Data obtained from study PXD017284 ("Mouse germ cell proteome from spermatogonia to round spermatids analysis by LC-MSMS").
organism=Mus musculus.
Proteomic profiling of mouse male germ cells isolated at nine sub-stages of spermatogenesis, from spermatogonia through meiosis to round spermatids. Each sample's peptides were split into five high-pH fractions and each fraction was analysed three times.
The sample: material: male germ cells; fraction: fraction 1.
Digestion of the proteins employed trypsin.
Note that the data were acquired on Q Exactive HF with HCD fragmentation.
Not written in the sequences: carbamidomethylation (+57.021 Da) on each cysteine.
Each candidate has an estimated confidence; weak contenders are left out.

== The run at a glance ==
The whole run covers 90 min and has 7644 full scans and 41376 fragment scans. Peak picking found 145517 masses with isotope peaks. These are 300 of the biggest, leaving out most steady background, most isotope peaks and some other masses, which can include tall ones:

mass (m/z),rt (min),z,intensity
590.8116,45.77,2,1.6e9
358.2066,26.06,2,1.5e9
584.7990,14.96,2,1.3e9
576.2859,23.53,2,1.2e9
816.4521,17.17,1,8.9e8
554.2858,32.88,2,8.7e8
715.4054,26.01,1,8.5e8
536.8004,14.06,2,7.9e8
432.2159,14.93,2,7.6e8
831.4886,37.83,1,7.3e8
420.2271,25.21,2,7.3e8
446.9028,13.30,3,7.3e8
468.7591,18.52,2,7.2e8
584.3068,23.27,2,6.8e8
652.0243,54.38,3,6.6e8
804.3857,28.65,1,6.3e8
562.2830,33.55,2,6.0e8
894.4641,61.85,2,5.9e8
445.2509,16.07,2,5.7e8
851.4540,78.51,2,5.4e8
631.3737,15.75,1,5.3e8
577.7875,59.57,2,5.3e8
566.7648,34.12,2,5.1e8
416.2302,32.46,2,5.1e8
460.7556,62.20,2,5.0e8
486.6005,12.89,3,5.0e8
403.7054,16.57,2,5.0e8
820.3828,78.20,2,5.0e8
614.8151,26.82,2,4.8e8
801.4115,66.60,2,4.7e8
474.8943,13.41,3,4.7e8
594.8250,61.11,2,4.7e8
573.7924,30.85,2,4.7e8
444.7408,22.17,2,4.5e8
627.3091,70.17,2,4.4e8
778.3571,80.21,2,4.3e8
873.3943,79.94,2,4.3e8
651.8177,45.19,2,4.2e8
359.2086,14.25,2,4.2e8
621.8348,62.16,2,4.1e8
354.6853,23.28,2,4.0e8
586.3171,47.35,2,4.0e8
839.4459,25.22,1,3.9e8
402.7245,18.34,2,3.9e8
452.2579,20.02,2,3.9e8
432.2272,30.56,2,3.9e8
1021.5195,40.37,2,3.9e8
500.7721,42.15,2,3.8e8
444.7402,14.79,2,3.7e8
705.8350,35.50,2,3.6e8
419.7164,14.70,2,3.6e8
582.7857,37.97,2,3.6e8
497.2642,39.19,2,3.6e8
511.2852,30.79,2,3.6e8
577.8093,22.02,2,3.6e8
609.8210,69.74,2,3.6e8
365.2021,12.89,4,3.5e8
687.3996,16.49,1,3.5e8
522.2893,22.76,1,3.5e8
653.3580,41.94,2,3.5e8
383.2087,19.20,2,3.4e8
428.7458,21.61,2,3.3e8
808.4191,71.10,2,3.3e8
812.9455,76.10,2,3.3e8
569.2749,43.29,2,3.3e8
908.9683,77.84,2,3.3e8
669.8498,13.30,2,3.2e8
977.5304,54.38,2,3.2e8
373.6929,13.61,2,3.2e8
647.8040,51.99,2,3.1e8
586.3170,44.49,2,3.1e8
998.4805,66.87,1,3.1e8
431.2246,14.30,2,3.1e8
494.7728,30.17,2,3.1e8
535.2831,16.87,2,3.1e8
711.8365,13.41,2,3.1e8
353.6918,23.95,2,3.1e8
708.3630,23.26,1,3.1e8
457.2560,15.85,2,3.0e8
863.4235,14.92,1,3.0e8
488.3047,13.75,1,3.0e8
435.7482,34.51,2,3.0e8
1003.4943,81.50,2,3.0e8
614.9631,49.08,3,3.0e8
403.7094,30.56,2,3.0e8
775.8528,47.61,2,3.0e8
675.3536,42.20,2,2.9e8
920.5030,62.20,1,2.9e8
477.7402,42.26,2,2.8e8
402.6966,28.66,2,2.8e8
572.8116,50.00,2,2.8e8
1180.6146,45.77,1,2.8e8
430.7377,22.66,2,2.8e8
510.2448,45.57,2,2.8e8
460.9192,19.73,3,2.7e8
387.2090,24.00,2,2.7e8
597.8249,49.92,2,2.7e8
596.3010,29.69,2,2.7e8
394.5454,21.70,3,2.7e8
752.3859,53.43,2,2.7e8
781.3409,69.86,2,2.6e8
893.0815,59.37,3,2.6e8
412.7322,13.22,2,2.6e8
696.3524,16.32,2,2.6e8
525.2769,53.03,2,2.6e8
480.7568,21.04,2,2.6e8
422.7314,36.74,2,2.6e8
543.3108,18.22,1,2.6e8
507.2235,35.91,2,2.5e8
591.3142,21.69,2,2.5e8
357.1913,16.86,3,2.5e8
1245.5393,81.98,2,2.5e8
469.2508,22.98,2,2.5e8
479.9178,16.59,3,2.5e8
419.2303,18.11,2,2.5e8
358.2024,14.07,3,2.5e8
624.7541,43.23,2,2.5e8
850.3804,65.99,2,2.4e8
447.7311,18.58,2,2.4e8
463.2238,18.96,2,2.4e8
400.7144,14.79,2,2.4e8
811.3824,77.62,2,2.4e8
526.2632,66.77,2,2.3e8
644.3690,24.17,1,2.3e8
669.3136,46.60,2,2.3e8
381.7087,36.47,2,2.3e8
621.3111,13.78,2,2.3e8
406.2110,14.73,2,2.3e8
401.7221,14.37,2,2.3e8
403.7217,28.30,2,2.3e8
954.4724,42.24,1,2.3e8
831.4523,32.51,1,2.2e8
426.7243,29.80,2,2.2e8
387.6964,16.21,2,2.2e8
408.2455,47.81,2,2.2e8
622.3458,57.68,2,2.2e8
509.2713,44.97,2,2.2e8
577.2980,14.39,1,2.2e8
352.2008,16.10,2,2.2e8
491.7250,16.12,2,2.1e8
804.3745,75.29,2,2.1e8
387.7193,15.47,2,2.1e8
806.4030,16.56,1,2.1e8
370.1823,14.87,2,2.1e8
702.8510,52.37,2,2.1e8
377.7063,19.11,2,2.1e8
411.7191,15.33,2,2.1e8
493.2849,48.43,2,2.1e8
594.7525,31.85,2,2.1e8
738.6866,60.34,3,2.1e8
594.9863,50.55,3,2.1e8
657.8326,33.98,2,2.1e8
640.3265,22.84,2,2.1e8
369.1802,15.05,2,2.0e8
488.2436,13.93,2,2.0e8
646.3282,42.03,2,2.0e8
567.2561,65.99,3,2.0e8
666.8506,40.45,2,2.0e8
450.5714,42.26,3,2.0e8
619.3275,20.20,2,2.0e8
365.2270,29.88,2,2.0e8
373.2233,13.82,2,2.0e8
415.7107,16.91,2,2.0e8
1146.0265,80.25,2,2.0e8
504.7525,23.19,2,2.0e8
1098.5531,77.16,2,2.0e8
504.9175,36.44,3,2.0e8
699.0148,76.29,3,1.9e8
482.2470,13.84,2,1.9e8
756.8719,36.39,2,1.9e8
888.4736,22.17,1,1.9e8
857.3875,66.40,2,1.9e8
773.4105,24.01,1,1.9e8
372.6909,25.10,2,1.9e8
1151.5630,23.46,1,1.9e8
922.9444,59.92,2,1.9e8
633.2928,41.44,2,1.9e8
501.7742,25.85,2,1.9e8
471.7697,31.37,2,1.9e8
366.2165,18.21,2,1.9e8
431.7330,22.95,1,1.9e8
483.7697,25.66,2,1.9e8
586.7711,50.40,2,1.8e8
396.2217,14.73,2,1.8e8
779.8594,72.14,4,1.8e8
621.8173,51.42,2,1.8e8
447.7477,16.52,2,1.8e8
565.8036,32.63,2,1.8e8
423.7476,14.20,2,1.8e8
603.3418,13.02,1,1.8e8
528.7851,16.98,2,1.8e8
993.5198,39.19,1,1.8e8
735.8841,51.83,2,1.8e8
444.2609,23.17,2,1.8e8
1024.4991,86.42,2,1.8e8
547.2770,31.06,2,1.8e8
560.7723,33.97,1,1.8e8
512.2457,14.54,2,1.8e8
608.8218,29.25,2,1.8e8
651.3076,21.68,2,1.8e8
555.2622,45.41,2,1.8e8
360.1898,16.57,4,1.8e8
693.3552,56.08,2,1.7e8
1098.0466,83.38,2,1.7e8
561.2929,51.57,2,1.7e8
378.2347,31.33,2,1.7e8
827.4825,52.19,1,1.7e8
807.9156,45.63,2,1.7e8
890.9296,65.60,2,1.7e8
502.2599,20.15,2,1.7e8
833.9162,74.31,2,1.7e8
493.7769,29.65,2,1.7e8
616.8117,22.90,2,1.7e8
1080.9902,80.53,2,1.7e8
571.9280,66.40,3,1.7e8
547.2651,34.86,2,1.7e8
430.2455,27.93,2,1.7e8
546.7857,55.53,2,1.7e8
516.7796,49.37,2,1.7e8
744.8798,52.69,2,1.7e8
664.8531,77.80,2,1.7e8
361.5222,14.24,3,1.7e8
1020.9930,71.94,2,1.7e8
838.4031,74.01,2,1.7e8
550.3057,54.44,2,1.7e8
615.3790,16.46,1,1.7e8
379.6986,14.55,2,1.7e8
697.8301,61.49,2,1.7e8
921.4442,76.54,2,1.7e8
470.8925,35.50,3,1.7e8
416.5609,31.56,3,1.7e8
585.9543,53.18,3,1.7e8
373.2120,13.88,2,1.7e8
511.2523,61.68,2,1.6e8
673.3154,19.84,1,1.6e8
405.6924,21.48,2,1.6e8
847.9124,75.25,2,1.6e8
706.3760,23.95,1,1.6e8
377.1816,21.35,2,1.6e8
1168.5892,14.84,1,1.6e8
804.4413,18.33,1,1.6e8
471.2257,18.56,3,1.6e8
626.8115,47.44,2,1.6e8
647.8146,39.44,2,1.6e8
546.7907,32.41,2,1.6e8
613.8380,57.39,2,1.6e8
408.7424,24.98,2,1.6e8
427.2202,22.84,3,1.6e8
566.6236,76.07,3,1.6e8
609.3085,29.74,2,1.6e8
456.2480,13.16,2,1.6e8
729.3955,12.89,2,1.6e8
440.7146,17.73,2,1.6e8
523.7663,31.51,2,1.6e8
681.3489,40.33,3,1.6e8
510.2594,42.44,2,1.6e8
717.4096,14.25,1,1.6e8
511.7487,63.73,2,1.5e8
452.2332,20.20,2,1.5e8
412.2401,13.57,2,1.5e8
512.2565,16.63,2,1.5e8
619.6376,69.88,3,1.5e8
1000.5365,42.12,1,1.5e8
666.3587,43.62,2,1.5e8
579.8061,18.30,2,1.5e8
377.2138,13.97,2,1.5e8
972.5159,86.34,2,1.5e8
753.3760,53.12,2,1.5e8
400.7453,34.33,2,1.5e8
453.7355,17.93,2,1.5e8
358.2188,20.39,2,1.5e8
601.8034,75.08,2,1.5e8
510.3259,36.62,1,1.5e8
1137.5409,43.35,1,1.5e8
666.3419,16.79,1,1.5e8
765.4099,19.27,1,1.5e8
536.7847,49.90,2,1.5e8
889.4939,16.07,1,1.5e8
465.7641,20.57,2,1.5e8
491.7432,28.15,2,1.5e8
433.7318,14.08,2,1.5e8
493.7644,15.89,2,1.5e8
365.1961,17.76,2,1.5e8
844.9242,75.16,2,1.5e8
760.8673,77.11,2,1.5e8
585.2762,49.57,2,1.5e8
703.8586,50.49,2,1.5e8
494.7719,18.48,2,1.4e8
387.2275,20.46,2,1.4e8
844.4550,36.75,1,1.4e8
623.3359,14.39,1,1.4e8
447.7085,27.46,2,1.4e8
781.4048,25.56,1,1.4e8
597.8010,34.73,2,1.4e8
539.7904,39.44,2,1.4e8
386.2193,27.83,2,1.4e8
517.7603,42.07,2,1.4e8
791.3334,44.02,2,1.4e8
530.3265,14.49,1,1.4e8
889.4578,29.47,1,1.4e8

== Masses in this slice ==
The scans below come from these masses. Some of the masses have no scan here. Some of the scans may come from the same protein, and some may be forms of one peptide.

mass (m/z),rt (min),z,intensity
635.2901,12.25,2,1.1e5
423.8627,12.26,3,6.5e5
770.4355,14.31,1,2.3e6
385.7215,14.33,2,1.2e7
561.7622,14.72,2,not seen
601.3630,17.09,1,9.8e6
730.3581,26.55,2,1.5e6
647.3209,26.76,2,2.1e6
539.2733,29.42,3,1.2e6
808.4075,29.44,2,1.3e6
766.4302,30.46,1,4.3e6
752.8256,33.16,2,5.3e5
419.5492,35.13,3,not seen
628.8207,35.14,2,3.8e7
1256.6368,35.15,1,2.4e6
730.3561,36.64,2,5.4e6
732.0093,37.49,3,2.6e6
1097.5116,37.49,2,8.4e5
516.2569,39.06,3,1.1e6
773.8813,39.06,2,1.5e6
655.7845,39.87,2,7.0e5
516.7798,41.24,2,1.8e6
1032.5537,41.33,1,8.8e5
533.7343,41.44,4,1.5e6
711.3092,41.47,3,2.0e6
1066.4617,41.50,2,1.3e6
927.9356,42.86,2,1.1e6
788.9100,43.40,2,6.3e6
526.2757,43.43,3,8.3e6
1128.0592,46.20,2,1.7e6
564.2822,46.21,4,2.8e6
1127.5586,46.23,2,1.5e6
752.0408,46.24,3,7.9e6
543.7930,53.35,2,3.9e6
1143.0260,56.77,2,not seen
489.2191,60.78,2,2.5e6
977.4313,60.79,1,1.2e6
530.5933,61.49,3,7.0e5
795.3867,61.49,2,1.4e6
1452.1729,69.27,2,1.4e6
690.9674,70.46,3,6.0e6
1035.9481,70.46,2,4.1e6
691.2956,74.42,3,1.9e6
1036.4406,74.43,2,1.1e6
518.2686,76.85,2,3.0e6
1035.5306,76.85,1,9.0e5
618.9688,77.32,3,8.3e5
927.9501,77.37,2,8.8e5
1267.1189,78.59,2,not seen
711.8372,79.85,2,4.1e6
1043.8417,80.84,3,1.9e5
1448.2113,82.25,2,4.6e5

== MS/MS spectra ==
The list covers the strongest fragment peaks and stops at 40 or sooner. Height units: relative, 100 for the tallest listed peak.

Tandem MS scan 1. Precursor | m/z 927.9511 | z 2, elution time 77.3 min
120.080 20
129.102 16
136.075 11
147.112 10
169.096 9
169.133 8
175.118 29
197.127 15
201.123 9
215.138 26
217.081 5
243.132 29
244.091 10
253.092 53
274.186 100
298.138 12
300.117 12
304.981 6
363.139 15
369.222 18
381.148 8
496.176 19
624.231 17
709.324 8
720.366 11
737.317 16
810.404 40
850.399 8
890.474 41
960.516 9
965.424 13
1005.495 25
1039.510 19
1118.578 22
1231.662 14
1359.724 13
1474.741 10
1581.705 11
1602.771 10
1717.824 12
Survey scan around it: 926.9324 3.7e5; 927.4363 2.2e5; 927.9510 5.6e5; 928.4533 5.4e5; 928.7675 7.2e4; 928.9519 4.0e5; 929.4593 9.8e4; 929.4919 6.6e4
Proposed peptide: HDQDQLLDGISMLDVR - high
Ions assigned: 175.118 y1+, 274.186 y2+, 720.366 y6+, 890.474 y8+, 1005.495 y9+, 1118.578 y10+, 1231.662 y11+, 1359.724 y12+, 1474.741 y13+, 1717.824 y15+, 253.092 b2+, 381.148 b3+, 496.176 b4+, 624.231 b5+, 737.317 b6+, 850.399 b7+, 965.424 b8+, 1581.705 b14+, 363.139 b3-H2O+, 709.324 a6+, 201.123 IS internal, 244.091 DQ internal

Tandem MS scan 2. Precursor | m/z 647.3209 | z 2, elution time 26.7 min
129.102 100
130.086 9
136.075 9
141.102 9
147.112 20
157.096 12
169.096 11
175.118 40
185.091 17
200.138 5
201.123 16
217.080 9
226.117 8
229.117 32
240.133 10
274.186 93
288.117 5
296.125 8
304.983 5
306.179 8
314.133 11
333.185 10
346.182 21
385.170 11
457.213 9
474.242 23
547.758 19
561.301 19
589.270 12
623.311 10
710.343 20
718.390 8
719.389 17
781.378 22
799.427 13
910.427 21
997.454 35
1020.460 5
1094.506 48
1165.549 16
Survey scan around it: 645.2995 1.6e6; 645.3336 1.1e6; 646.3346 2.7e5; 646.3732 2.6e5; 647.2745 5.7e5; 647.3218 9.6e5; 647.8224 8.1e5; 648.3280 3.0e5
Proposed peptide: KAPSEASFSDVR - high
Ions assigned: 175.118 y1+, 274.186 y2+, 623.311 y5+, 710.343 y6+, 781.378 y7+, 910.427 y8+, 997.454 y9+, 1094.506 y10+, 547.758 y10++, 1165.549 y11+, 200.138 b2+, 1020.460 b10+, 141.102 AP-CO internal, 157.096 PS-CO internal, 169.096 AP internal, 185.091 PS internal, 217.080 SE internal, 288.117 SEA internal, 296.125 PSE-H2O internal, 314.133 PSE internal, 385.170 APSE internal

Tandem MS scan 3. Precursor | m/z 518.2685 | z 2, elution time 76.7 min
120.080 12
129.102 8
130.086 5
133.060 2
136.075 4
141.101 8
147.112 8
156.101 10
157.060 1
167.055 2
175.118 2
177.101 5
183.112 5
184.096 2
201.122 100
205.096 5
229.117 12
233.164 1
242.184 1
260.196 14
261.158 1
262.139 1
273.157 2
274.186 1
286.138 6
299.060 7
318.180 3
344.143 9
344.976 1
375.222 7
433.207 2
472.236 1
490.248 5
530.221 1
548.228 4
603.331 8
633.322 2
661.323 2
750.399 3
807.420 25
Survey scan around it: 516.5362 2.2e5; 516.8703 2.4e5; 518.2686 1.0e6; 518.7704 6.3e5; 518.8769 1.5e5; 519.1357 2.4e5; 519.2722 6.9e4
Proposed peptide: DIGFLDDLK - high
Ions assigned: 147.112 y1+, 260.196 y2+, 375.222 y3+, 490.248 y4+, 603.331 y5+, 750.399 y6+, 807.420 y7+, 229.117 b2+, 286.138 b3+, 433.207 b4+, 129.102 y1-H2O+, 130.086 y1-NH3+, 242.184 y2-H2O+, 472.236 y4-H2O+, 201.122 a2+, 177.101 GF-CO internal, 205.096 GF internal, 233.164 FL-CO internal, 261.158 FL internal, 318.180 IGF internal, 344.143 LDD internal, 120.080 immonium F

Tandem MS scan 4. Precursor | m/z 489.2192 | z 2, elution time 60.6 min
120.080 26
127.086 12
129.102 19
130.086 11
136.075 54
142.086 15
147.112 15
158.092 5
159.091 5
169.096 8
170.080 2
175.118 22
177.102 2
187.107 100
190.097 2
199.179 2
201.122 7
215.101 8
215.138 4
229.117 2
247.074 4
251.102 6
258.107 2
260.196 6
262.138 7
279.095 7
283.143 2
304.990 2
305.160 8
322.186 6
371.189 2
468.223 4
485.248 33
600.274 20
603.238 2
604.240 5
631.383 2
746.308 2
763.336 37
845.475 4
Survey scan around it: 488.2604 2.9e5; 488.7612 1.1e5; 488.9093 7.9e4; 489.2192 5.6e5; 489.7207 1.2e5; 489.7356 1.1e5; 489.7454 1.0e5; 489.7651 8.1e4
Proposed peptide: DVYDYFR - high
Ions assigned: 175.118 y1+, 322.186 y2+, 485.248 y3+, 600.274 y4+, 763.336 y5+, 215.101 b2+, 158.092 y1-NH3+, 305.160 y2-NH3+, 468.223 y3-NH3+, 746.308 y5-NH3+, 187.107 a2+, 251.102 YD-CO internal, 279.095 YD internal, 120.080 immonium F, 136.075 immonium Y

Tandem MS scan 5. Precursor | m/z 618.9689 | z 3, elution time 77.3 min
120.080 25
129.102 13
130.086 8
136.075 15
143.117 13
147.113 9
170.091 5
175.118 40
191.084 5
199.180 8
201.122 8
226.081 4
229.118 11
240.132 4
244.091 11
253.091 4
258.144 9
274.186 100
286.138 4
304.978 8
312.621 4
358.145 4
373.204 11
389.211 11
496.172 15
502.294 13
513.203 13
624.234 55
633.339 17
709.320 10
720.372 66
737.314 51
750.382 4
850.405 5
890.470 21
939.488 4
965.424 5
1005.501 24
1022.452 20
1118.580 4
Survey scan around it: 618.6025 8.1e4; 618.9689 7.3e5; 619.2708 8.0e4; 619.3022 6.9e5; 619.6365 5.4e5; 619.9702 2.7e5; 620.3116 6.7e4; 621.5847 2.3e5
The same neutral mass as scan 1, at another charge and at about the same time. Shared peaks include that scan's b7+, b8+, y1+, y2+, y6+, y8+, y9+ and y10+.
Proposed peptide: HDQDQLLDGISMLDVR - high
Ions assigned: 175.118 y1+, 274.186 y2+, 389.211 y3+, 502.294 y4+, 633.339 y5+, 720.372 y6+, 890.470 y8+, 1005.501 y9+, 1118.580 y10+, 253.091 b2+, 496.172 b4+, 624.234 b5+, 312.621 b5++, 737.314 b6+, 850.405 b7+, 965.424 b8+, 1022.452 b9+, 709.320 a6+, 201.122 IS internal, 229.118 LD internal, 240.132 GIS-H2O internal, 244.091 DQ internal, 258.144 GIS internal, 286.138 LDG internal

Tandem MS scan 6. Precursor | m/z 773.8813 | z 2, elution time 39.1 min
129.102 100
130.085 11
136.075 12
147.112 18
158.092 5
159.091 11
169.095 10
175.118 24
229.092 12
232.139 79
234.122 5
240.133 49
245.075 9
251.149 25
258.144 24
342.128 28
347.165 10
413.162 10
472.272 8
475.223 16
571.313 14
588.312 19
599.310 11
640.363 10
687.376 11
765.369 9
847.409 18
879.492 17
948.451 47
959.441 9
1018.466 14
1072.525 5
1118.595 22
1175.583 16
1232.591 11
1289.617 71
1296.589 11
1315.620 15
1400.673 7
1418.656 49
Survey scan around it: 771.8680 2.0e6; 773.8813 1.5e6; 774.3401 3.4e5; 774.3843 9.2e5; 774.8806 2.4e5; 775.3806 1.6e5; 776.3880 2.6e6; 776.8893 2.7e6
Proposed peptide: KEGGGGITCVLQDGR - high
Ions assigned: 175.118 y1+, 232.139 y2+, 347.165 y3+, 475.223 y4+, 588.312 y5+, 687.376 y6+, 847.409 y7+, 948.451 y8+, 1175.583 y11+, 1232.591 y12+, 1289.617 y13+, 1418.656 y14+, 258.144 b2+, 599.310 b7+, 959.441 b10+, 1072.525 b11+, 1315.620 b13+, 158.092 y1-NH3+, 240.133 b2-H2O+, 571.313 a7+, 765.369 p-NH3++, 229.092 GGGG internal

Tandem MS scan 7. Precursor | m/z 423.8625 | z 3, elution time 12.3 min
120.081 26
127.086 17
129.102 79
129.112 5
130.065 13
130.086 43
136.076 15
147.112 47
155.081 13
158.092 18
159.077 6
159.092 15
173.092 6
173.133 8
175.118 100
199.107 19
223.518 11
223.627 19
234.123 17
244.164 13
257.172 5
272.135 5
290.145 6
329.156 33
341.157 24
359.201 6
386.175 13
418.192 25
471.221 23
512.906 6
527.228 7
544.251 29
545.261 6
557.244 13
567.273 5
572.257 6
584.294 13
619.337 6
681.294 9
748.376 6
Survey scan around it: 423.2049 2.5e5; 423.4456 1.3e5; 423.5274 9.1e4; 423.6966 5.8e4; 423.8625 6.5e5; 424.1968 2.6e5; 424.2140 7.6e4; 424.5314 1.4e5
Proposed peptide: RGDGWHDRDR - high
Ions assigned: 175.118 y1+, 290.145 y2+, 223.627 y3++, 471.221 y7++, 557.244 y9++, 329.156 b3+, 386.175 b4+, 572.257 b5+, 158.092 y1-NH3+, 272.135 y2-H2O+, 544.251 y4-NH3+, 341.157 y5-NH3++, 129.112 a1+, 418.192 p-NH3+++, 159.092 immonium W

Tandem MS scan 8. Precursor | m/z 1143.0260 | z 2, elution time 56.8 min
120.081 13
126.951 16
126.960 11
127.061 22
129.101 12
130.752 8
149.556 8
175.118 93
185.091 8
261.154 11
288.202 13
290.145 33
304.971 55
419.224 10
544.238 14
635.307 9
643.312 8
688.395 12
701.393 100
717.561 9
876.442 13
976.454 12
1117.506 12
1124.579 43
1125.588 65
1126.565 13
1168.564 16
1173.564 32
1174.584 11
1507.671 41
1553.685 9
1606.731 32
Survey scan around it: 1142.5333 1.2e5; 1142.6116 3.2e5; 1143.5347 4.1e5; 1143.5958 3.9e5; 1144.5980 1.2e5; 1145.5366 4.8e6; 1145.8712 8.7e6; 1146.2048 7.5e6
Proposed peptide: EFTTTVVSCSPAELQTDASGGK - fairly high
Ions assigned: 261.154 y3+, 419.224 y5+, 635.307 y7+, 876.442 y9+, 1173.564 y12+, 1507.671 y15+, 1606.731 y16+, 129.101 y1-H2O+, 120.081 immonium F

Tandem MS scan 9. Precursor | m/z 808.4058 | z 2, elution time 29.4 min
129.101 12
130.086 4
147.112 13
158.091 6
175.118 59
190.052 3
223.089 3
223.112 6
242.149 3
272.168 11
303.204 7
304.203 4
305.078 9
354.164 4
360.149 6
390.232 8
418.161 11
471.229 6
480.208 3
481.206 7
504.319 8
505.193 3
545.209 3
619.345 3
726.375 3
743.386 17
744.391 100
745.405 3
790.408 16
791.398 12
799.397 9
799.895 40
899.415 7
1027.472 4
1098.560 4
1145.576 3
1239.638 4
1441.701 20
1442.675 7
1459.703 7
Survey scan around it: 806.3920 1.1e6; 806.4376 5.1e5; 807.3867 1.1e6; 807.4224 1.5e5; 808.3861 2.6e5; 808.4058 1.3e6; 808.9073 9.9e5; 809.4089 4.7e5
Proposed peptide: RANENSNIQVLSDR - fairly high
Ions assigned: 175.118 y1+, 1145.576 y10+, 1459.703 y13+, 471.229 b4+, 899.415 b8+, 1027.472 b9+, 1239.638 b11+, 1441.701 b13+, 158.091 y1-NH3+, 360.149 y3-NH3+, 1442.675 y13-NH3+, 799.397 p-H2O++, 799.895 p-NH3++

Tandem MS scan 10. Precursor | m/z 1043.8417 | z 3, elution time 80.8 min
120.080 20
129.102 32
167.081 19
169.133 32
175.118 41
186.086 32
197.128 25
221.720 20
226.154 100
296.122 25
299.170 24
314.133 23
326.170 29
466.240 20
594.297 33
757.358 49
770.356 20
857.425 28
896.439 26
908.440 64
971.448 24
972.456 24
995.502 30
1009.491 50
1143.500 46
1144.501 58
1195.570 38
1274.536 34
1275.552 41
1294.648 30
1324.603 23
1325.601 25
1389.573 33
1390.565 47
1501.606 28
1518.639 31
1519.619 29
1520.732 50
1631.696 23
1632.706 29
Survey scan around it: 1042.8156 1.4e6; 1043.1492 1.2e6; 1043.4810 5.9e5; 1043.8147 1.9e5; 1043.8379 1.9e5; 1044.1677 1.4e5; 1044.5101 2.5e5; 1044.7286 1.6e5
Proposed peptide: ASPAPAQLCVVEAPSEPVEWTGAEESLFR at M+2 - fairly high
Ions assigned: 175.118 y1+, 326.170 y5++, 908.440 y8+, 1009.491 y9+, 1195.570 y10+, 1324.603 y11+, 1520.732 y13+, 896.439 b9+, 995.502 b10+, 1294.648 b13+, 296.122 PSE-H2O internal, 314.133 PSE internal, 120.080 immonium F, 1325.601 y11+ isotope

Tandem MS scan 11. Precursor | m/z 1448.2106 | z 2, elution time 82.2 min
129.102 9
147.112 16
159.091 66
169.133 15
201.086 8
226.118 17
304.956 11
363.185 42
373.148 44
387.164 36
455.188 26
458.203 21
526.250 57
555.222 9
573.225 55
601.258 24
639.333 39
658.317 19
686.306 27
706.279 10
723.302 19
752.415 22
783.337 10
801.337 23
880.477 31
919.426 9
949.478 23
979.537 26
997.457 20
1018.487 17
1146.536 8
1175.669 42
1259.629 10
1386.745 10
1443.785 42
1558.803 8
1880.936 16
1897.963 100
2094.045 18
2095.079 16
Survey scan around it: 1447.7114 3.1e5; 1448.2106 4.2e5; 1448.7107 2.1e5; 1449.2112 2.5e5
Proposed peptide: AEWADIDPVPQNDGPNPVVQIIYSEK at M+1 - high
Ions assigned: 147.112 y1+, 363.185 y3+, 526.250 y4+, 639.333 y5+, 752.415 y6+, 880.477 y7+, 979.537 y8+, 1175.669 y10+, 1386.745 y12+, 1443.785 y13+, 1558.803 y14+, 1897.963 y17+, 949.478 y17++, 201.086 b2+, 387.164 b3+, 458.203 b4+, 573.225 b5+, 686.306 b6+, 801.337 b7+, 997.457 b9+, 129.102 y1-H2O+, 1880.936 y17-NH3+, 555.222 b5-H2O+, 783.337 b7-H2O+, 658.317 a6+, 226.118 PQ internal, 373.148 WAD internal, 455.188 PQND internal, 159.091 immonium W

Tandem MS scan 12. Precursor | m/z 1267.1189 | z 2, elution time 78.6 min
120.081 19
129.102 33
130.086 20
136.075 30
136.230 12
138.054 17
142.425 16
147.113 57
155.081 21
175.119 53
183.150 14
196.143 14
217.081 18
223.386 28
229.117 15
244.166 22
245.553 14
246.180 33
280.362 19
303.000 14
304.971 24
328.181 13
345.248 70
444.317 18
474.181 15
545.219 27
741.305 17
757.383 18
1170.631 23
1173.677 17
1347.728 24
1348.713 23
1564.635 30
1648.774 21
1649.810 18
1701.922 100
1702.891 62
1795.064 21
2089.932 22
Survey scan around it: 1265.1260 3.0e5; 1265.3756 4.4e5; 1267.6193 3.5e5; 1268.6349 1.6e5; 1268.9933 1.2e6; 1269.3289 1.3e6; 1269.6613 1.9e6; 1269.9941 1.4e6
Proposed peptide: TDEQALEDHFSSFGPISEVVVVK - fairly high
Ions assigned: 147.113 y1+, 246.180 y2+, 345.248 y3+, 444.317 y4+, 1173.677 y11+, 1347.728 y13+, 217.081 b2+, 474.181 b4+, 545.219 b5+, 1564.635 b14+, 2089.932 b19+, 129.102 y1-H2O+, 130.086 y1-NH3+, 120.081 immonium F

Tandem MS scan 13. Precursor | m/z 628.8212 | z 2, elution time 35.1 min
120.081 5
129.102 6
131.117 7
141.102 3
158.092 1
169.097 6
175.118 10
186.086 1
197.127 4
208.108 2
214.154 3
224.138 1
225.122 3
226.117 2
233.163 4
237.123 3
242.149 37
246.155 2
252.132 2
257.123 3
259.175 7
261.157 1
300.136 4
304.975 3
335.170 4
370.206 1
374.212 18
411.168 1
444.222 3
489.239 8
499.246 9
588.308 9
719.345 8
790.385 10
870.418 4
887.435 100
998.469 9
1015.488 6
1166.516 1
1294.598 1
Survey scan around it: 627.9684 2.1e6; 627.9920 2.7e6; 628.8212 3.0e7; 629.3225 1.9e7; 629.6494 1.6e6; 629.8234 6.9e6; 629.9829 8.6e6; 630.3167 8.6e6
Proposed peptide: GAIQPAMVDQAR - high
Ions assigned: 175.118 y1+, 246.155 y2+, 374.212 y3+, 489.239 y4+, 588.308 y5+, 719.345 y6+, 790.385 y7+, 887.435 y8+, 444.222 y8++, 1015.488 y9+, 242.149 b3+, 370.206 b4+, 158.092 y1-NH3+, 870.418 y8-NH3+, 998.469 y9-NH3+, 499.246 y9-H2O++, 224.138 b3-H2O+, 214.154 a3+, 141.102 PA-CO internal, 169.097 PA internal, 226.117 QP internal, 300.136 PAM internal

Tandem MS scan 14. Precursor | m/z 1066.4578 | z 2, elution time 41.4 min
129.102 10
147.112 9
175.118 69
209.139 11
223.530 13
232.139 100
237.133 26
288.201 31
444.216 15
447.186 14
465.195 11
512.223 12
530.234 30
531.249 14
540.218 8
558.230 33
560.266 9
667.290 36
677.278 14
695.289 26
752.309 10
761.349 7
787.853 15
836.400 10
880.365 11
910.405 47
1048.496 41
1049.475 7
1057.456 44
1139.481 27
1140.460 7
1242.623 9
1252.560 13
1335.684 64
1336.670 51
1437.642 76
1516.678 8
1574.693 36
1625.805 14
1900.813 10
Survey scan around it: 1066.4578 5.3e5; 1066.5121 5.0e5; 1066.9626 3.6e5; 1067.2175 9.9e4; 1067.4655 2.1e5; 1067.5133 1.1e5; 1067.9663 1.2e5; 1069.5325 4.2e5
Proposed peptide: EFSGHHGQINDMTFSPDGR - high
Ions assigned: 175.118 y1+, 232.139 y2+, 444.216 y4+, 531.249 y5+, 910.405 y8+, 1139.481 y10+, 1252.560 y11+, 1437.642 y13+, 1574.693 y14+, 787.853 y14++, 558.230 b5+, 695.289 b6+, 752.309 b7+, 880.365 b8+, 677.278 b12++, 761.349 y7-H2O+, 540.218 b5-H2O+, 530.234 a5+, 667.290 a6+, 1057.456 p-H2O++, 447.186 FSPD internal

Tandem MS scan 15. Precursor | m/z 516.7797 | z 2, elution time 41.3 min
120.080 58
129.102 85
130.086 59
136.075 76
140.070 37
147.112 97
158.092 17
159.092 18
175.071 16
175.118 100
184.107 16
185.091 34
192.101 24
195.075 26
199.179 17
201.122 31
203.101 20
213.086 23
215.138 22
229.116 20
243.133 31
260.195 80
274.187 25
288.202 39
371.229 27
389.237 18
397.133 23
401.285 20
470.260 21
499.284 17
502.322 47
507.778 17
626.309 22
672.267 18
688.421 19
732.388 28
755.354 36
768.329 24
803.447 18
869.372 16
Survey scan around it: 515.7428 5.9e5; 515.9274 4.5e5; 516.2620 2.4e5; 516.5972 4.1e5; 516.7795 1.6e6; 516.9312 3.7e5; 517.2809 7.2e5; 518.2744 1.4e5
Proposed peptide: QTDSVLELK - high
Ions assigned: 147.112 y1+, 260.195 y2+, 389.237 y3+, 502.322 y4+, 688.421 y6+, 803.447 y7+, 129.102 y1-H2O+, 130.086 y1-NH3+, 371.229 y3-H2O+, 213.086 b2-NH3+, 626.309 b6-H2O+, 755.354 b7-H2O+, 507.778 p-H2O++

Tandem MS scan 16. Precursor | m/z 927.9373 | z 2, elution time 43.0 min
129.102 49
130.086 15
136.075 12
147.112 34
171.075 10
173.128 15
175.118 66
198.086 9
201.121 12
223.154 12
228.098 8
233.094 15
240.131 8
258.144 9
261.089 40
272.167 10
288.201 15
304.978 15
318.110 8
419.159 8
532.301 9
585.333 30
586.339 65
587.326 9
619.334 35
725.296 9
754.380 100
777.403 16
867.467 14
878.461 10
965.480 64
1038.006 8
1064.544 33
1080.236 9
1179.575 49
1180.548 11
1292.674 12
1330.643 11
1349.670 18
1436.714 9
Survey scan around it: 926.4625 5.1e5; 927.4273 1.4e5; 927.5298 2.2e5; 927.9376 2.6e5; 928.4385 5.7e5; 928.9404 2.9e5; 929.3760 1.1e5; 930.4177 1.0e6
Proposed peptide: MEGTSGLDVSTSASGSLQK - high
Ions assigned: 147.112 y1+, 532.301 y5+, 619.334 y6+, 777.403 y8+, 878.461 y9+, 965.480 y10+, 1064.544 y11+, 1179.575 y12+, 1292.674 y13+, 1349.670 y14+, 1436.714 y15+, 261.089 b2+, 318.110 b3+, 419.159 b4+, 129.102 y1-H2O+, 130.086 y1-NH3+, 258.144 y2-NH3+, 233.094 a2+, 173.128 SL-CO internal, 201.121 SL internal

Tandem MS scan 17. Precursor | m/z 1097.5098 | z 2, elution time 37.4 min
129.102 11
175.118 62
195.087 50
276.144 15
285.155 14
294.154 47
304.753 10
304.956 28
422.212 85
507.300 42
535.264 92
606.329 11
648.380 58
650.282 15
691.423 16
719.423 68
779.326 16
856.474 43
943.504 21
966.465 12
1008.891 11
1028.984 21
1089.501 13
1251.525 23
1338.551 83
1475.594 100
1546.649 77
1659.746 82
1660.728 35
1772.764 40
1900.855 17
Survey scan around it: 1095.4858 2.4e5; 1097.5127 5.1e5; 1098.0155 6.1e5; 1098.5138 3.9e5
Proposed peptide: HGVQILAHSTQNEEDSSWR - high
Ions assigned: 175.118 y1+, 535.264 y4+, 650.282 y5+, 779.326 y6+, 1251.525 y10+, 1338.551 y11+, 1475.594 y12+, 1546.649 y13+, 1900.855 y16+, 1028.984 y18++, 195.087 b2+, 294.154 b3+, 422.212 b4+, 648.380 b6+, 719.423 b7+, 856.474 b8+, 943.504 b9+, 1659.746 b15+, 276.144 b3-H2O+, 691.423 a7+, 285.155 GVQ internal

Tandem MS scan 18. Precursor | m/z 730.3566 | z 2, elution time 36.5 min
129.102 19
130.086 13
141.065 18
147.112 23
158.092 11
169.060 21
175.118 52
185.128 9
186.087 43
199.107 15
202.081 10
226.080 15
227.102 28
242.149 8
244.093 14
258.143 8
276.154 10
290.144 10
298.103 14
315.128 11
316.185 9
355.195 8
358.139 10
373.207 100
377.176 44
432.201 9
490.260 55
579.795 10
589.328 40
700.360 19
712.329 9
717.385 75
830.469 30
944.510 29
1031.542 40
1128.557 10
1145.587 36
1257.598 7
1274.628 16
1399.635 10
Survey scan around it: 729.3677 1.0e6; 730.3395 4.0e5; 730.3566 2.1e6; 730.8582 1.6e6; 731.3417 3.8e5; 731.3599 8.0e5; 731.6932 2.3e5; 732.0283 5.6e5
Relative to scan 9, the neutral mass is about 156.10 Da lighter. The peaks in common include scan 9's y1+ and y10+. Moved by the same mass: scan 9's b4+ to 315.128 (b3+ here).
Proposed peptide: ANENSNIQVLSDR - high
Ions assigned: 175.118 y1+, 290.144 y2+, 377.176 y3+, 490.260 y4+, 589.328 y5+, 717.385 y6+, 830.469 y7+, 944.510 y8+, 1031.542 y9+, 1145.587 y10+, 1274.628 y11+, 186.087 b2+, 315.128 b3+, 700.360 y6-NH3+, 1128.557 y10-NH3+, 1257.598 y11-NH3+, 169.060 b2-NH3+, 298.103 b3-NH3+, 158.092 a2+, 202.081 NS internal, 226.080 NE-H2O internal, 242.149 IQ internal, 244.093 NE internal

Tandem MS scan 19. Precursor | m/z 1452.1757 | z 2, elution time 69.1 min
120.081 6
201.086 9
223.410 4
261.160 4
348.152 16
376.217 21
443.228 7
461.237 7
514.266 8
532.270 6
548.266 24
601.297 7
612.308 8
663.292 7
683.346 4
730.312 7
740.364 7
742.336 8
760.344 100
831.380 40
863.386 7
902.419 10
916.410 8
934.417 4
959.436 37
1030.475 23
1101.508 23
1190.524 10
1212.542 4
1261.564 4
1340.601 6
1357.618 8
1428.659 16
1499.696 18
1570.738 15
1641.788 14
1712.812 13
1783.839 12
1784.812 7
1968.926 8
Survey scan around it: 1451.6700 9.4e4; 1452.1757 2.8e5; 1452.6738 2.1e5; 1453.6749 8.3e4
Proposed peptide: EAFLASEDAGQAAAAAAQQAAGAAPDGDGATK at M+1 - high
Ions assigned: 376.217 y4+, 548.266 y6+, 663.292 y7+, 760.344 y8+, 831.380 y9+, 902.419 y10+, 959.436 y11+, 1030.475 y12+, 1101.508 y13+, 1357.618 y15+, 1428.659 y16+, 1499.696 y17+, 1570.738 y18+, 1641.788 y19+, 1712.812 y20+, 1783.839 y21+, 1968.926 y23+, 201.086 b2+, 348.152 b3+, 461.237 b4+, 532.270 b5+, 863.386 b8+, 934.417 b9+, 1190.524 b12+, 1261.564 b13+, 742.336 y8-H2O+, 1212.542 y14-NH3+, 1340.601 y15-NH3+, 443.228 b4-H2O+, 514.266 b5-H2O+, 601.297 b6-H2O+, 916.410 b9-H2O+, 1784.812 b19-NH3+, 261.160 FL internal, 120.081 immonium F

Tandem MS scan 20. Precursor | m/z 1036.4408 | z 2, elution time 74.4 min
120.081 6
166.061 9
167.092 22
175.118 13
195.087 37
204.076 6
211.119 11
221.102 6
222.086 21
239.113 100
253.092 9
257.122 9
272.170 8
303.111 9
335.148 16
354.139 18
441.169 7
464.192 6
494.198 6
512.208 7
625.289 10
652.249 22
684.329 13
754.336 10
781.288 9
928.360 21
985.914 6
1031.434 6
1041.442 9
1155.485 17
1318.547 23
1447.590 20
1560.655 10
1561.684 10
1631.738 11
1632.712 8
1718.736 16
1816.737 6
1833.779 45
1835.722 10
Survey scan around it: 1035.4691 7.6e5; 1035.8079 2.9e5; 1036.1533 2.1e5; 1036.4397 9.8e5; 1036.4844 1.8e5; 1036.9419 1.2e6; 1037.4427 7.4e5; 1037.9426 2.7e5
Proposed peptide: THN[+0.9840]SALEYNIFEGMECR - high
Ions assigned: 175.118 y1+, 335.148 y2+, 464.192 y3+, 652.249 y5+, 781.288 y6+, 928.360 y7+, 1041.442 y8+, 1155.485 y9+, 1318.547 y10+, 1447.590 y11+, 1560.655 y12+, 1718.736 y14+, 1833.779 y15+, 985.914 y16++, 239.113 b2+, 354.139 b3+, 441.169 b4+, 512.208 b5+, 625.289 b6+, 754.336 b7+, 1031.434 b9+, 1816.737 y15-NH3+, 221.102 b2-H2O+, 494.198 b5-H2O+, 211.119 a2+, 253.092 HN[+0.9840] internal, 120.081 immonium F

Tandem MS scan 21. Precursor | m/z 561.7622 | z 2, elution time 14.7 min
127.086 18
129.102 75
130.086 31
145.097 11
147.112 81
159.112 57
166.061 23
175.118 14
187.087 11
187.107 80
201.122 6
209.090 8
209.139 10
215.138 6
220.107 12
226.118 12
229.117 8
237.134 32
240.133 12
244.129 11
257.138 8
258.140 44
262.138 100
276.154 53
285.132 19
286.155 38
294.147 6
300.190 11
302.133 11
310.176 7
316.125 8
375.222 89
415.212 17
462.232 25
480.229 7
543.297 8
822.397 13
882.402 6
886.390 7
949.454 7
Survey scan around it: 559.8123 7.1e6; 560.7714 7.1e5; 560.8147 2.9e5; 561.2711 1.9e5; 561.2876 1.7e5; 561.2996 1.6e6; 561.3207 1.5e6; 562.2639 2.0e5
Proposed peptide: VHFTSQEM[+15.9949]K - fairly high
Ions assigned: 147.112 y1+, 294.147 y2+, 886.390 y7+, 237.134 b2+, 129.102 y1-H2O+, 130.086 y1-NH3+, 822.397 y7-CH4SO+, 209.139 a2+

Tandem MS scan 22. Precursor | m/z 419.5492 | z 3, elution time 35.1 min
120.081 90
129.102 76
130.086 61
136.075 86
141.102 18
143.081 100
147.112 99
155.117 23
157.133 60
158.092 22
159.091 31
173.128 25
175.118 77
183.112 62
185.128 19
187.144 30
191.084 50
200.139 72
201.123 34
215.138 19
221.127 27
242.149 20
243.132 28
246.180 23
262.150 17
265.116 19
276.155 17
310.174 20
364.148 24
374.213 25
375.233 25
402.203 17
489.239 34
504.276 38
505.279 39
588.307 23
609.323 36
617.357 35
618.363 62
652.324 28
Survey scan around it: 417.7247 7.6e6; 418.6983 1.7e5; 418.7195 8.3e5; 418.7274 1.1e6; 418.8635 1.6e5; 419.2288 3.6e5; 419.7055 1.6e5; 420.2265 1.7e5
Same neutral mass as scan 13, in a different charge state and at about the same time. Shared peaks include scan 13's b3+, y1+, y3+, y4+ and y5+.
Proposed peptide: GAIQPAMVDQAR - fairly high
Ions assigned: 175.118 y1+, 374.213 y3+, 489.239 y4+, 588.307 y5+, 242.149 b3+, 158.092 y1-NH3+

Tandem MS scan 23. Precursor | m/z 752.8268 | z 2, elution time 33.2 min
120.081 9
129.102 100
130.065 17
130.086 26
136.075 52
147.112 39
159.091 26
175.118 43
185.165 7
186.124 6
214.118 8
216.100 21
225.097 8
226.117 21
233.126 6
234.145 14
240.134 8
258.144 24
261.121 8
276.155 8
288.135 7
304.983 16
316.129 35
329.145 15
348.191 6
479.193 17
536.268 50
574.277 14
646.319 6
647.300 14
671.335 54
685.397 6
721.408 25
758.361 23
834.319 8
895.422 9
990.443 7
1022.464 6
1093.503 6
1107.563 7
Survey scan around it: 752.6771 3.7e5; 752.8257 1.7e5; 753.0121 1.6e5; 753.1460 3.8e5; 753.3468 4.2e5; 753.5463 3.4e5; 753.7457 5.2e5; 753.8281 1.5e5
Proposed peptide: WEYMHSPPENSK - high
Ions assigned: 147.112 y1+, 234.145 y2+, 348.191 y3+, 574.277 y5+, 671.335 y6+, 758.361 y7+, 895.422 y8+, 316.129 b2+, 479.193 b3+, 834.319 b6+, 129.102 y1-H2O+, 130.086 y1-NH3+, 288.135 a2+, 225.097 HS internal, 136.075 immonium Y, 159.091 immonium W

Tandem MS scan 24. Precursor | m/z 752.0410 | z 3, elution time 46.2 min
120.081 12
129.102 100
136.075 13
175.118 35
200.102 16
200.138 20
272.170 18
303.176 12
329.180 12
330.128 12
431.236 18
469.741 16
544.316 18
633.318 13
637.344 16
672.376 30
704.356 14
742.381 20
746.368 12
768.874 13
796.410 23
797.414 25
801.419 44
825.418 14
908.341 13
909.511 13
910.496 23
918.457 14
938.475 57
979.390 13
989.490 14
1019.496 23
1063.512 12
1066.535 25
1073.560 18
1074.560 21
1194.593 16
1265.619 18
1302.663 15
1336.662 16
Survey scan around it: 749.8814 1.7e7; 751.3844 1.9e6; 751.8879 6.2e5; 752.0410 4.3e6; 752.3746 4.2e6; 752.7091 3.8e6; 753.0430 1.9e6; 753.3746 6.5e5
Proposed peptide: KAEEFLEAAAQQHEQLQQR - high
Ions assigned: 175.118 y1+, 303.176 y2+, 431.236 y3+, 544.316 y4+, 672.376 y5+, 801.419 y6+, 938.475 y7+, 469.741 y7++, 1066.535 y8+, 1194.593 y9+, 1265.619 y10+, 633.318 y10++, 1336.662 y11+, 704.356 y12++, 768.874 y13++, 825.418 y14++, 1063.512 y18++, 200.138 b2+, 329.180 b3+, 918.457 b8+, 989.490 b9+, 746.368 p-NH3+++, 200.102 AQ internal, 330.128 AEE internal, 120.081 immonium F

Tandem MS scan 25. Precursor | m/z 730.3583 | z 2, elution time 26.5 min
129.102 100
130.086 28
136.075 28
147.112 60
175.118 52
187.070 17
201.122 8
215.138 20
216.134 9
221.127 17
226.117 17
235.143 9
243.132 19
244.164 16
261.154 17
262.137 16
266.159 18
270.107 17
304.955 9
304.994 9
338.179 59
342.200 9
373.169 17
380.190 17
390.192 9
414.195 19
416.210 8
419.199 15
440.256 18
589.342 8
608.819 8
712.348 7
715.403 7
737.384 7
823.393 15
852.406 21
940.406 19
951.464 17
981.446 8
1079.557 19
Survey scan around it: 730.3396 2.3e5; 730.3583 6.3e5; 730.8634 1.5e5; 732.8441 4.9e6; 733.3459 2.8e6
Proposed peptide: no reliable match

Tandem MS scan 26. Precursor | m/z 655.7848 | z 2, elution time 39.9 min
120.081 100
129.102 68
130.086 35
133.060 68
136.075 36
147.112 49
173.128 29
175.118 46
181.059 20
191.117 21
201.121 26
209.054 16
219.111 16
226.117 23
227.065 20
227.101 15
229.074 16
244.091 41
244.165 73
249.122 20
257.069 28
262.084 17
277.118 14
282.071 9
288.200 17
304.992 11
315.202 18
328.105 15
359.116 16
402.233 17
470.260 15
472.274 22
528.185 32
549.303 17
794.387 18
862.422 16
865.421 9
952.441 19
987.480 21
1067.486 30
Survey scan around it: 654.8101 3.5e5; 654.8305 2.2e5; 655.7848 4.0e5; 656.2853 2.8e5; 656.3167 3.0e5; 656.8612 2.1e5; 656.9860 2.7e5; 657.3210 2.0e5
Proposed peptide: DQDSANMFSAPK - high
Ions assigned: 147.112 y1+, 244.165 y2+, 315.202 y3+, 402.233 y4+, 549.303 y5+, 794.387 y7+, 865.421 y8+, 952.441 y9+, 1067.486 y10+, 244.091 b2+, 359.116 b3+, 129.102 y1-H2O+, 130.086 y1-NH3+, 227.065 b2-NH3+, 120.081 immonium F

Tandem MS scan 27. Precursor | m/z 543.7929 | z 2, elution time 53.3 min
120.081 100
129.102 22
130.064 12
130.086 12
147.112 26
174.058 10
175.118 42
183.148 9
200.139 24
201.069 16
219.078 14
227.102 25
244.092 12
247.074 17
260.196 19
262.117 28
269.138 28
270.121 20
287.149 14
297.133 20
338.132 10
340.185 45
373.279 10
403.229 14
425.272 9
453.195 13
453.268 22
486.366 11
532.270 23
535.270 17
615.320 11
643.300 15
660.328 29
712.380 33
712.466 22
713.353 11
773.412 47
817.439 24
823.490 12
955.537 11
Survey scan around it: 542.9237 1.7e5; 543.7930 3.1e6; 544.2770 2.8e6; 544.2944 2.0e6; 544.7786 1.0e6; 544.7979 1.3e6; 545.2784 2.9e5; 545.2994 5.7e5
Proposed peptide: MDQPELILK - high
Ions assigned: 147.112 y1+, 260.196 y2+, 373.279 y3+, 486.366 y4+, 712.466 y6+, 955.537 y8+, 247.074 b2+, 129.102 y1-H2O+, 130.086 y1-NH3+, 823.490 y7-NH3+, 219.078 a2+
Looks chimeric with: QWLQEIDR (2+, m/z 544.28): 175.118 y1+, 403.229 y3+, 532.270 y4+, 660.328 y5+, 773.412 y6+

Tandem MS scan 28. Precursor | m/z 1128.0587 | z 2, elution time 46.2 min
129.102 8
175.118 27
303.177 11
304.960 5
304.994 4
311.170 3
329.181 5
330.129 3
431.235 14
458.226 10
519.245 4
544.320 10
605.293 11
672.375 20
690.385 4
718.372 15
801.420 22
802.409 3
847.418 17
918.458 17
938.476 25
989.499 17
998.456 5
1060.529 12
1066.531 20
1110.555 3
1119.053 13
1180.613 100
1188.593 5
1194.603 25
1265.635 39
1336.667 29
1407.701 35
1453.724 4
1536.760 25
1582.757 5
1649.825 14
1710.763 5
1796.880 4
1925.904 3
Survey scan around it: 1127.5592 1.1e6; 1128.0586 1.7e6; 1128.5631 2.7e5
Proposed peptide: KAEEFLEAAAQQHEQLQQR at M+1 - high
Ions assigned: 175.118 y1+, 303.177 y2+, 431.235 y3+, 544.320 y4+, 672.375 y5+, 801.420 y6+, 938.476 y7+, 1066.531 y8+, 1194.603 y9+, 1265.635 y10+, 1336.667 y11+, 1407.701 y12+, 1536.760 y13+, 1649.825 y14+, 1796.880 y15+, 329.181 b3+, 458.226 b4+, 605.293 b5+, 718.372 b6+, 847.418 b7+, 918.458 b8+, 989.499 b9+, 1060.529 b10+, 1188.593 b11+, 1453.724 b13+, 1582.757 b14+, 311.170 b3-H2O+, 690.385 a6+, 1119.053 p-NH3++, 330.129 AEE internal, 519.245 EEFL internal

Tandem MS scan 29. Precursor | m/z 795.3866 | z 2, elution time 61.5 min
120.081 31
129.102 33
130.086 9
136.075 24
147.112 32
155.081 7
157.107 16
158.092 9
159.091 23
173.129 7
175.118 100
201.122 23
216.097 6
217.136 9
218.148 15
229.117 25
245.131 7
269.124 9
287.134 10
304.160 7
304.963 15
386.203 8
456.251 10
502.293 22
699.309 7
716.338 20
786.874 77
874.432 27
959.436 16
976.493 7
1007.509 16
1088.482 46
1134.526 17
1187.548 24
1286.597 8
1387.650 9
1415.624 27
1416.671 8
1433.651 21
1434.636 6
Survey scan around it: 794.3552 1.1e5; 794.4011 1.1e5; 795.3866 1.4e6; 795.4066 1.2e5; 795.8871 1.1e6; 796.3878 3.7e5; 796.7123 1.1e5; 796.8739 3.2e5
Proposed peptide: RGLEMEGWEVVER - high
Ions assigned: 175.118 y1+, 304.160 y2+, 502.293 y4+, 874.432 y7+, 1134.526 y9+, 1433.651 y12+, 456.251 b4+, 716.338 b6+, 959.436 b8+, 1088.482 b9+, 1187.548 b10+, 1286.597 b11+, 157.107 y1-H2O+, 158.092 y1-NH3+, 287.134 y2-NH3+, 386.203 y3-NH3+, 1416.671 y12-NH3+, 699.309 b6-NH3+, 786.874 p-NH3++, 201.122 EV-CO internal, 229.117 EV internal, 159.091 immonium W

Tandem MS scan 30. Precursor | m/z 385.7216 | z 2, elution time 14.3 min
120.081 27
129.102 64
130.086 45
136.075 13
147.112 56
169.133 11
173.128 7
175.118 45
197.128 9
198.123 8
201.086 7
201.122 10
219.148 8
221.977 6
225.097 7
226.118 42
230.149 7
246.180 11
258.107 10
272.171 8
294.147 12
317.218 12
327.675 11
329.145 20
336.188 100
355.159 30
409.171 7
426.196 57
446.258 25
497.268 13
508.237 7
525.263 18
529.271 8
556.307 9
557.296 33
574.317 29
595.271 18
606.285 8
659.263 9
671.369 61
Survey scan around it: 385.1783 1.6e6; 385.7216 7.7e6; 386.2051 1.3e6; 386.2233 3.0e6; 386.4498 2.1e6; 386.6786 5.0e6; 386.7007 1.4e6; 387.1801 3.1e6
Proposed peptide: VPQEAVK - high
Ions assigned: 147.112 y1+, 246.180 y2+, 317.218 y3+, 446.258 y4+, 574.317 y5+, 671.369 y6+, 336.188 y6++, 197.128 b2+, 525.263 b5+, 129.102 y1-H2O+, 130.086 y1-NH3+, 556.307 y5-H2O+, 557.296 y5-NH3+, 327.675 y6-NH3++, 508.237 b5-NH3+, 169.133 a2+, 497.268 a5+, 198.123 PQ-CO internal, 201.086 EA internal, 226.118 PQ internal, 258.107 QE internal, 329.145 QEA internal, 355.159 PQE internal, 426.196 PQEA internal

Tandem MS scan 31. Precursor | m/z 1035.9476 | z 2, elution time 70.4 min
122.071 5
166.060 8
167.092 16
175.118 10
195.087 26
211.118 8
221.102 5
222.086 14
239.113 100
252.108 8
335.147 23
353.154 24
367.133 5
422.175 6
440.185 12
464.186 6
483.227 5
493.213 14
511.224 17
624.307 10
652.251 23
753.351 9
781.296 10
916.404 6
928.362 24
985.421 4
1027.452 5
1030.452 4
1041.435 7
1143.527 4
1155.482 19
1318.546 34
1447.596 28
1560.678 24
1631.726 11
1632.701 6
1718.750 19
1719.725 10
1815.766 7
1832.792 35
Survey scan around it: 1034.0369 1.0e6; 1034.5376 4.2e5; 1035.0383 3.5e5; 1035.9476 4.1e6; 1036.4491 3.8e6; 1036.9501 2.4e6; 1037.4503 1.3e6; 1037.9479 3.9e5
Relative to scan 20, this peptide measures about 0.99 Da lighter. Recurring here: that scan's y6+, y7+, y8+, y9+, y10+, y11+, y12+ and y14+. Moved by the same mass: scan 20's b3+ to 353.154, b4+ to 440.185, b5+ to 511.224, b6+ to 624.307, b7+ to 753.351.
Proposed peptide: THNSALEYNIFEGMECR - high
Ions assigned: 175.118 y1+, 335.147 y2+, 464.186 y3+, 652.251 y5+, 781.296 y6+, 928.362 y7+, 1041.435 y8+, 1155.482 y9+, 1318.546 y10+, 1447.596 y11+, 1560.678 y12+, 1631.726 y13+, 1718.750 y14+, 1832.792 y15+, 985.421 y16++, 239.113 b2+, 353.154 b3+, 440.185 b4+, 511.224 b5+, 624.307 b6+, 753.351 b7+, 916.404 b8+, 1030.452 b9+, 1143.527 b10+, 1815.766 y15-NH3+, 221.102 b2-H2O+, 422.175 b4-H2O+, 493.213 b5-H2O+, 1719.725 b15-NH3+, 211.118 a2+, 483.227 a5+, 1027.452 p-NH3++, 252.108 HN internal

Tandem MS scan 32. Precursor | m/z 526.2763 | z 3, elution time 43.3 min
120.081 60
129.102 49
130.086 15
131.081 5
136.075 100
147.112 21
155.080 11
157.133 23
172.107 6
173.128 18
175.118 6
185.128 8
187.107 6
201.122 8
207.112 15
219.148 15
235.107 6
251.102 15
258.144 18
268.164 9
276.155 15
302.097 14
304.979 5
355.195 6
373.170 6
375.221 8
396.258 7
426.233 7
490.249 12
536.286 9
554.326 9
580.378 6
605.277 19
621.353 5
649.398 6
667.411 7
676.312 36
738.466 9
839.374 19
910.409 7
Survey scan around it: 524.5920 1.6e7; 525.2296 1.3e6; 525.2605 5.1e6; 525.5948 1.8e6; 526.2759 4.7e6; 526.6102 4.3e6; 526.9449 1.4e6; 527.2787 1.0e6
Proposed peptide: ALKPGLSAYADDVEK - high
Ions assigned: 147.112 y1+, 276.155 y2+, 375.221 y3+, 490.249 y4+, 605.277 y5+, 676.312 y6+, 839.374 y7+, 910.409 y8+, 185.128 b2+, 580.378 b6+, 667.411 b7+, 129.102 y1-H2O+, 130.086 y1-NH3+, 258.144 y2-H2O+, 649.398 b7-H2O+, 157.133 a2+, 155.080 PG internal, 173.128 LS-CO internal, 201.122 LS internal, 207.112 AY-CO internal, 235.107 AY internal, 268.164 PGL internal, 302.097 ADD internal, 355.195 PGLS internal, 396.258 LKPG internal, 426.233 PGLSA internal, 136.075 immonium Y

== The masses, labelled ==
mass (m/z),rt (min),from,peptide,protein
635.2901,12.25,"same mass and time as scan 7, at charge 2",RGDGWHDRDR,Nxf1
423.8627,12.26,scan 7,RGDGWHDRDR,Nxf1
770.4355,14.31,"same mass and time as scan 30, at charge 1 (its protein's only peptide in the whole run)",VPQEAVK,Tdrkh (rests on one peptide)
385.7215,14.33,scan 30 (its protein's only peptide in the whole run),VPQEAVK,Tdrkh (rests on one peptide)
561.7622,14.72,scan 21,VHFTSQEM[+15.9949]K,Pus10
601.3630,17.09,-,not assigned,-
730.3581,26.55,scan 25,not assigned,-
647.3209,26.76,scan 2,KAPSEASFSDVR,Cog3
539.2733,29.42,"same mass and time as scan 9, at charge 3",RANENSNIQVLSDR,Fip1l1
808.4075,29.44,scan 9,RANENSNIQVLSDR,Fip1l1
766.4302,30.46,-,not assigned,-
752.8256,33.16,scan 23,WEYMHSPPENSK,Cpox
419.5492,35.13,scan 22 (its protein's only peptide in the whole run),GAIQPAMVDQAR,Pnma6e (rests on one peptide)
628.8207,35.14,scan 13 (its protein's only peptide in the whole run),GAIQPAMVDQAR,Pnma6e (rests on one peptide)
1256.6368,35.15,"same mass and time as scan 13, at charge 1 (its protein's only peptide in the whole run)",GAIQPAMVDQAR,Pnma6e (rests on one peptide)
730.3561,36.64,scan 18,ANENSNIQVLSDR,Fip1l1
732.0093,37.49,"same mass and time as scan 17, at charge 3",HGVQILAHSTQNEEDSSWR,Syce1
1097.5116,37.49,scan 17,HGVQILAHSTQNEEDSSWR,Syce1
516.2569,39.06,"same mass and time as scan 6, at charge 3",KEGGGGITCVLQDGR,Cpox
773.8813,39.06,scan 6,KEGGGGITCVLQDGR,Cpox
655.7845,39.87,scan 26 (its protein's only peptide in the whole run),DQDSANMFSAPK,Mastl (rests on one peptide)
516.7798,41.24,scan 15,QTDSVLELK,Cog3
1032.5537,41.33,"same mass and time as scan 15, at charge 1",QTDSVLELK,Cog3
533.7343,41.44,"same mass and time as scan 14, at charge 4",EFSGHHGQINDMTFSPDGR,Wdr36
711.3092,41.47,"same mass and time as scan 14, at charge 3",EFSGHHGQINDMTFSPDGR,Wdr36
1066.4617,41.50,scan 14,EFSGHHGQINDMTFSPDGR,Wdr36
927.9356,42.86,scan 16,MEGTSGLDVSTSASGSLQK,Mad1l1
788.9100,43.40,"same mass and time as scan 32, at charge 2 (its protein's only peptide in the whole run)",ALKPGLSAYADDVEK,Entpd6 (rests on one peptide)
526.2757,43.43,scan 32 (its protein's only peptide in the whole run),ALKPGLSAYADDVEK,Entpd6 (rests on one peptide)
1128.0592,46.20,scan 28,KAEEFLEAAAQQHEQLQQR at M+1,Syce1
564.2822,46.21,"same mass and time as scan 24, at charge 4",KAEEFLEAAAQQHEQLQQR,Syce1
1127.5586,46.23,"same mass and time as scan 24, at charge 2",KAEEFLEAAAQQHEQLQQR,Syce1
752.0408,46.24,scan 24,KAEEFLEAAAQQHEQLQQR,Syce1
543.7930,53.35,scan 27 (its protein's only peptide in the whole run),MDQPELILK,Tyw1 (rests on one peptide)
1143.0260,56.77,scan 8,EFTTTVVSCSPAELQTDASGGK,Aarsd1
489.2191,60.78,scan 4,DVYDYFR,Fnta
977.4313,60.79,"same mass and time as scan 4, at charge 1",DVYDYFR,Fnta
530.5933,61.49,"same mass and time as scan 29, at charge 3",RGLEMEGWEVVER,Dnajc11
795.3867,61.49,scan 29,RGLEMEGWEVVER,Dnajc11
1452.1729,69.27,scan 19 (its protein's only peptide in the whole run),EAFLASEDAGQAAAAAAQQAAGAAPDGDGATK at M+1,Pnma6e (rests on one peptide)
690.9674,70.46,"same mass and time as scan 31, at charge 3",THNSALEYNIFEGMECR,Dpysl2
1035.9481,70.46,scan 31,THNSALEYNIFEGMECR,Dpysl2
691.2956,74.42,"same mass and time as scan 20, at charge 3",THN[+0.9840]SALEYNIFEGMECR,Dpysl2
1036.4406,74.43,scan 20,THN[+0.9840]SALEYNIFEGMECR,Dpysl2
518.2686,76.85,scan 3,DIGFLDDLK,Pus10
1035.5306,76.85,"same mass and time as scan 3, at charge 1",DIGFLDDLK,Pus10
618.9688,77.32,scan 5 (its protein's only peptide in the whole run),HDQDQLLDGISMLDVR,Tcaf2 (rests on one peptide)
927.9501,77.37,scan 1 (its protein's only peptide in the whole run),HDQDQLLDGISMLDVR,Tcaf2 (rests on one peptide)
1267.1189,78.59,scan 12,TDEQALEDHFSSFGPISEVVVVK,Rbm3
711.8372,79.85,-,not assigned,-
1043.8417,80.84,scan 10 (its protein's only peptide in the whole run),ASPAPAQLCVVEAPSEPVEWTGAEESLFR at M+2,Ezh1 (rests on one peptide)
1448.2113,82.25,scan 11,AEWADIDPVPQNDGPNPVVQIIYSEK at M+1,Fnta

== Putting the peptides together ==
- Scans 2 and 15: 2 peptides of Conserved oligomeric Golgi complex subunit 3 (Cog3, Q8CI04). These scans cover residues 31-39 and 500-511 of its 820 residues.
- Scans 3 and 21: 2 peptides of tRNA pseudouridine synthase Pus10 (Pus10, Q9D3U0). These scans cover residues 364-372 and 426-434 of its 527 residues.
- Scans 4 and 11: 2 peptides of Protein farnesyltransferase/geranylgeranyltransferase type-1 subunit alpha (Fnta, Q61239). These scans cover residues 70-95 and 98-104 of its 377 residues.
- Scans 6 and 23: 2 peptides of Oxygen-dependent coproporphyrinogen-III oxidase, mitochondrial (Cpox, P36552). These scans cover residues 173-187 and 416-427 of its 443 residues.
- Scans 9 and 18: 2 peptides of Pre-mRNA 3'-end-processing factor FIP1 (Fip1l1, Q9D824). These scans cover residues 307-320 of its 581 residues.
- Scans 13, 19 and 22: 2 peptides of PNMA family member 6E (Pnma6e, A0A140LIU8). These scans cover residues 557-568 and 655-686 of its 765 residues.
- Scans 17, 24 and 28: 2 peptides of Synaptonemal complex central element protein 1 (Syce1, Q9D495). These scans cover residues 251-269 and 287-305 of its 329 residues.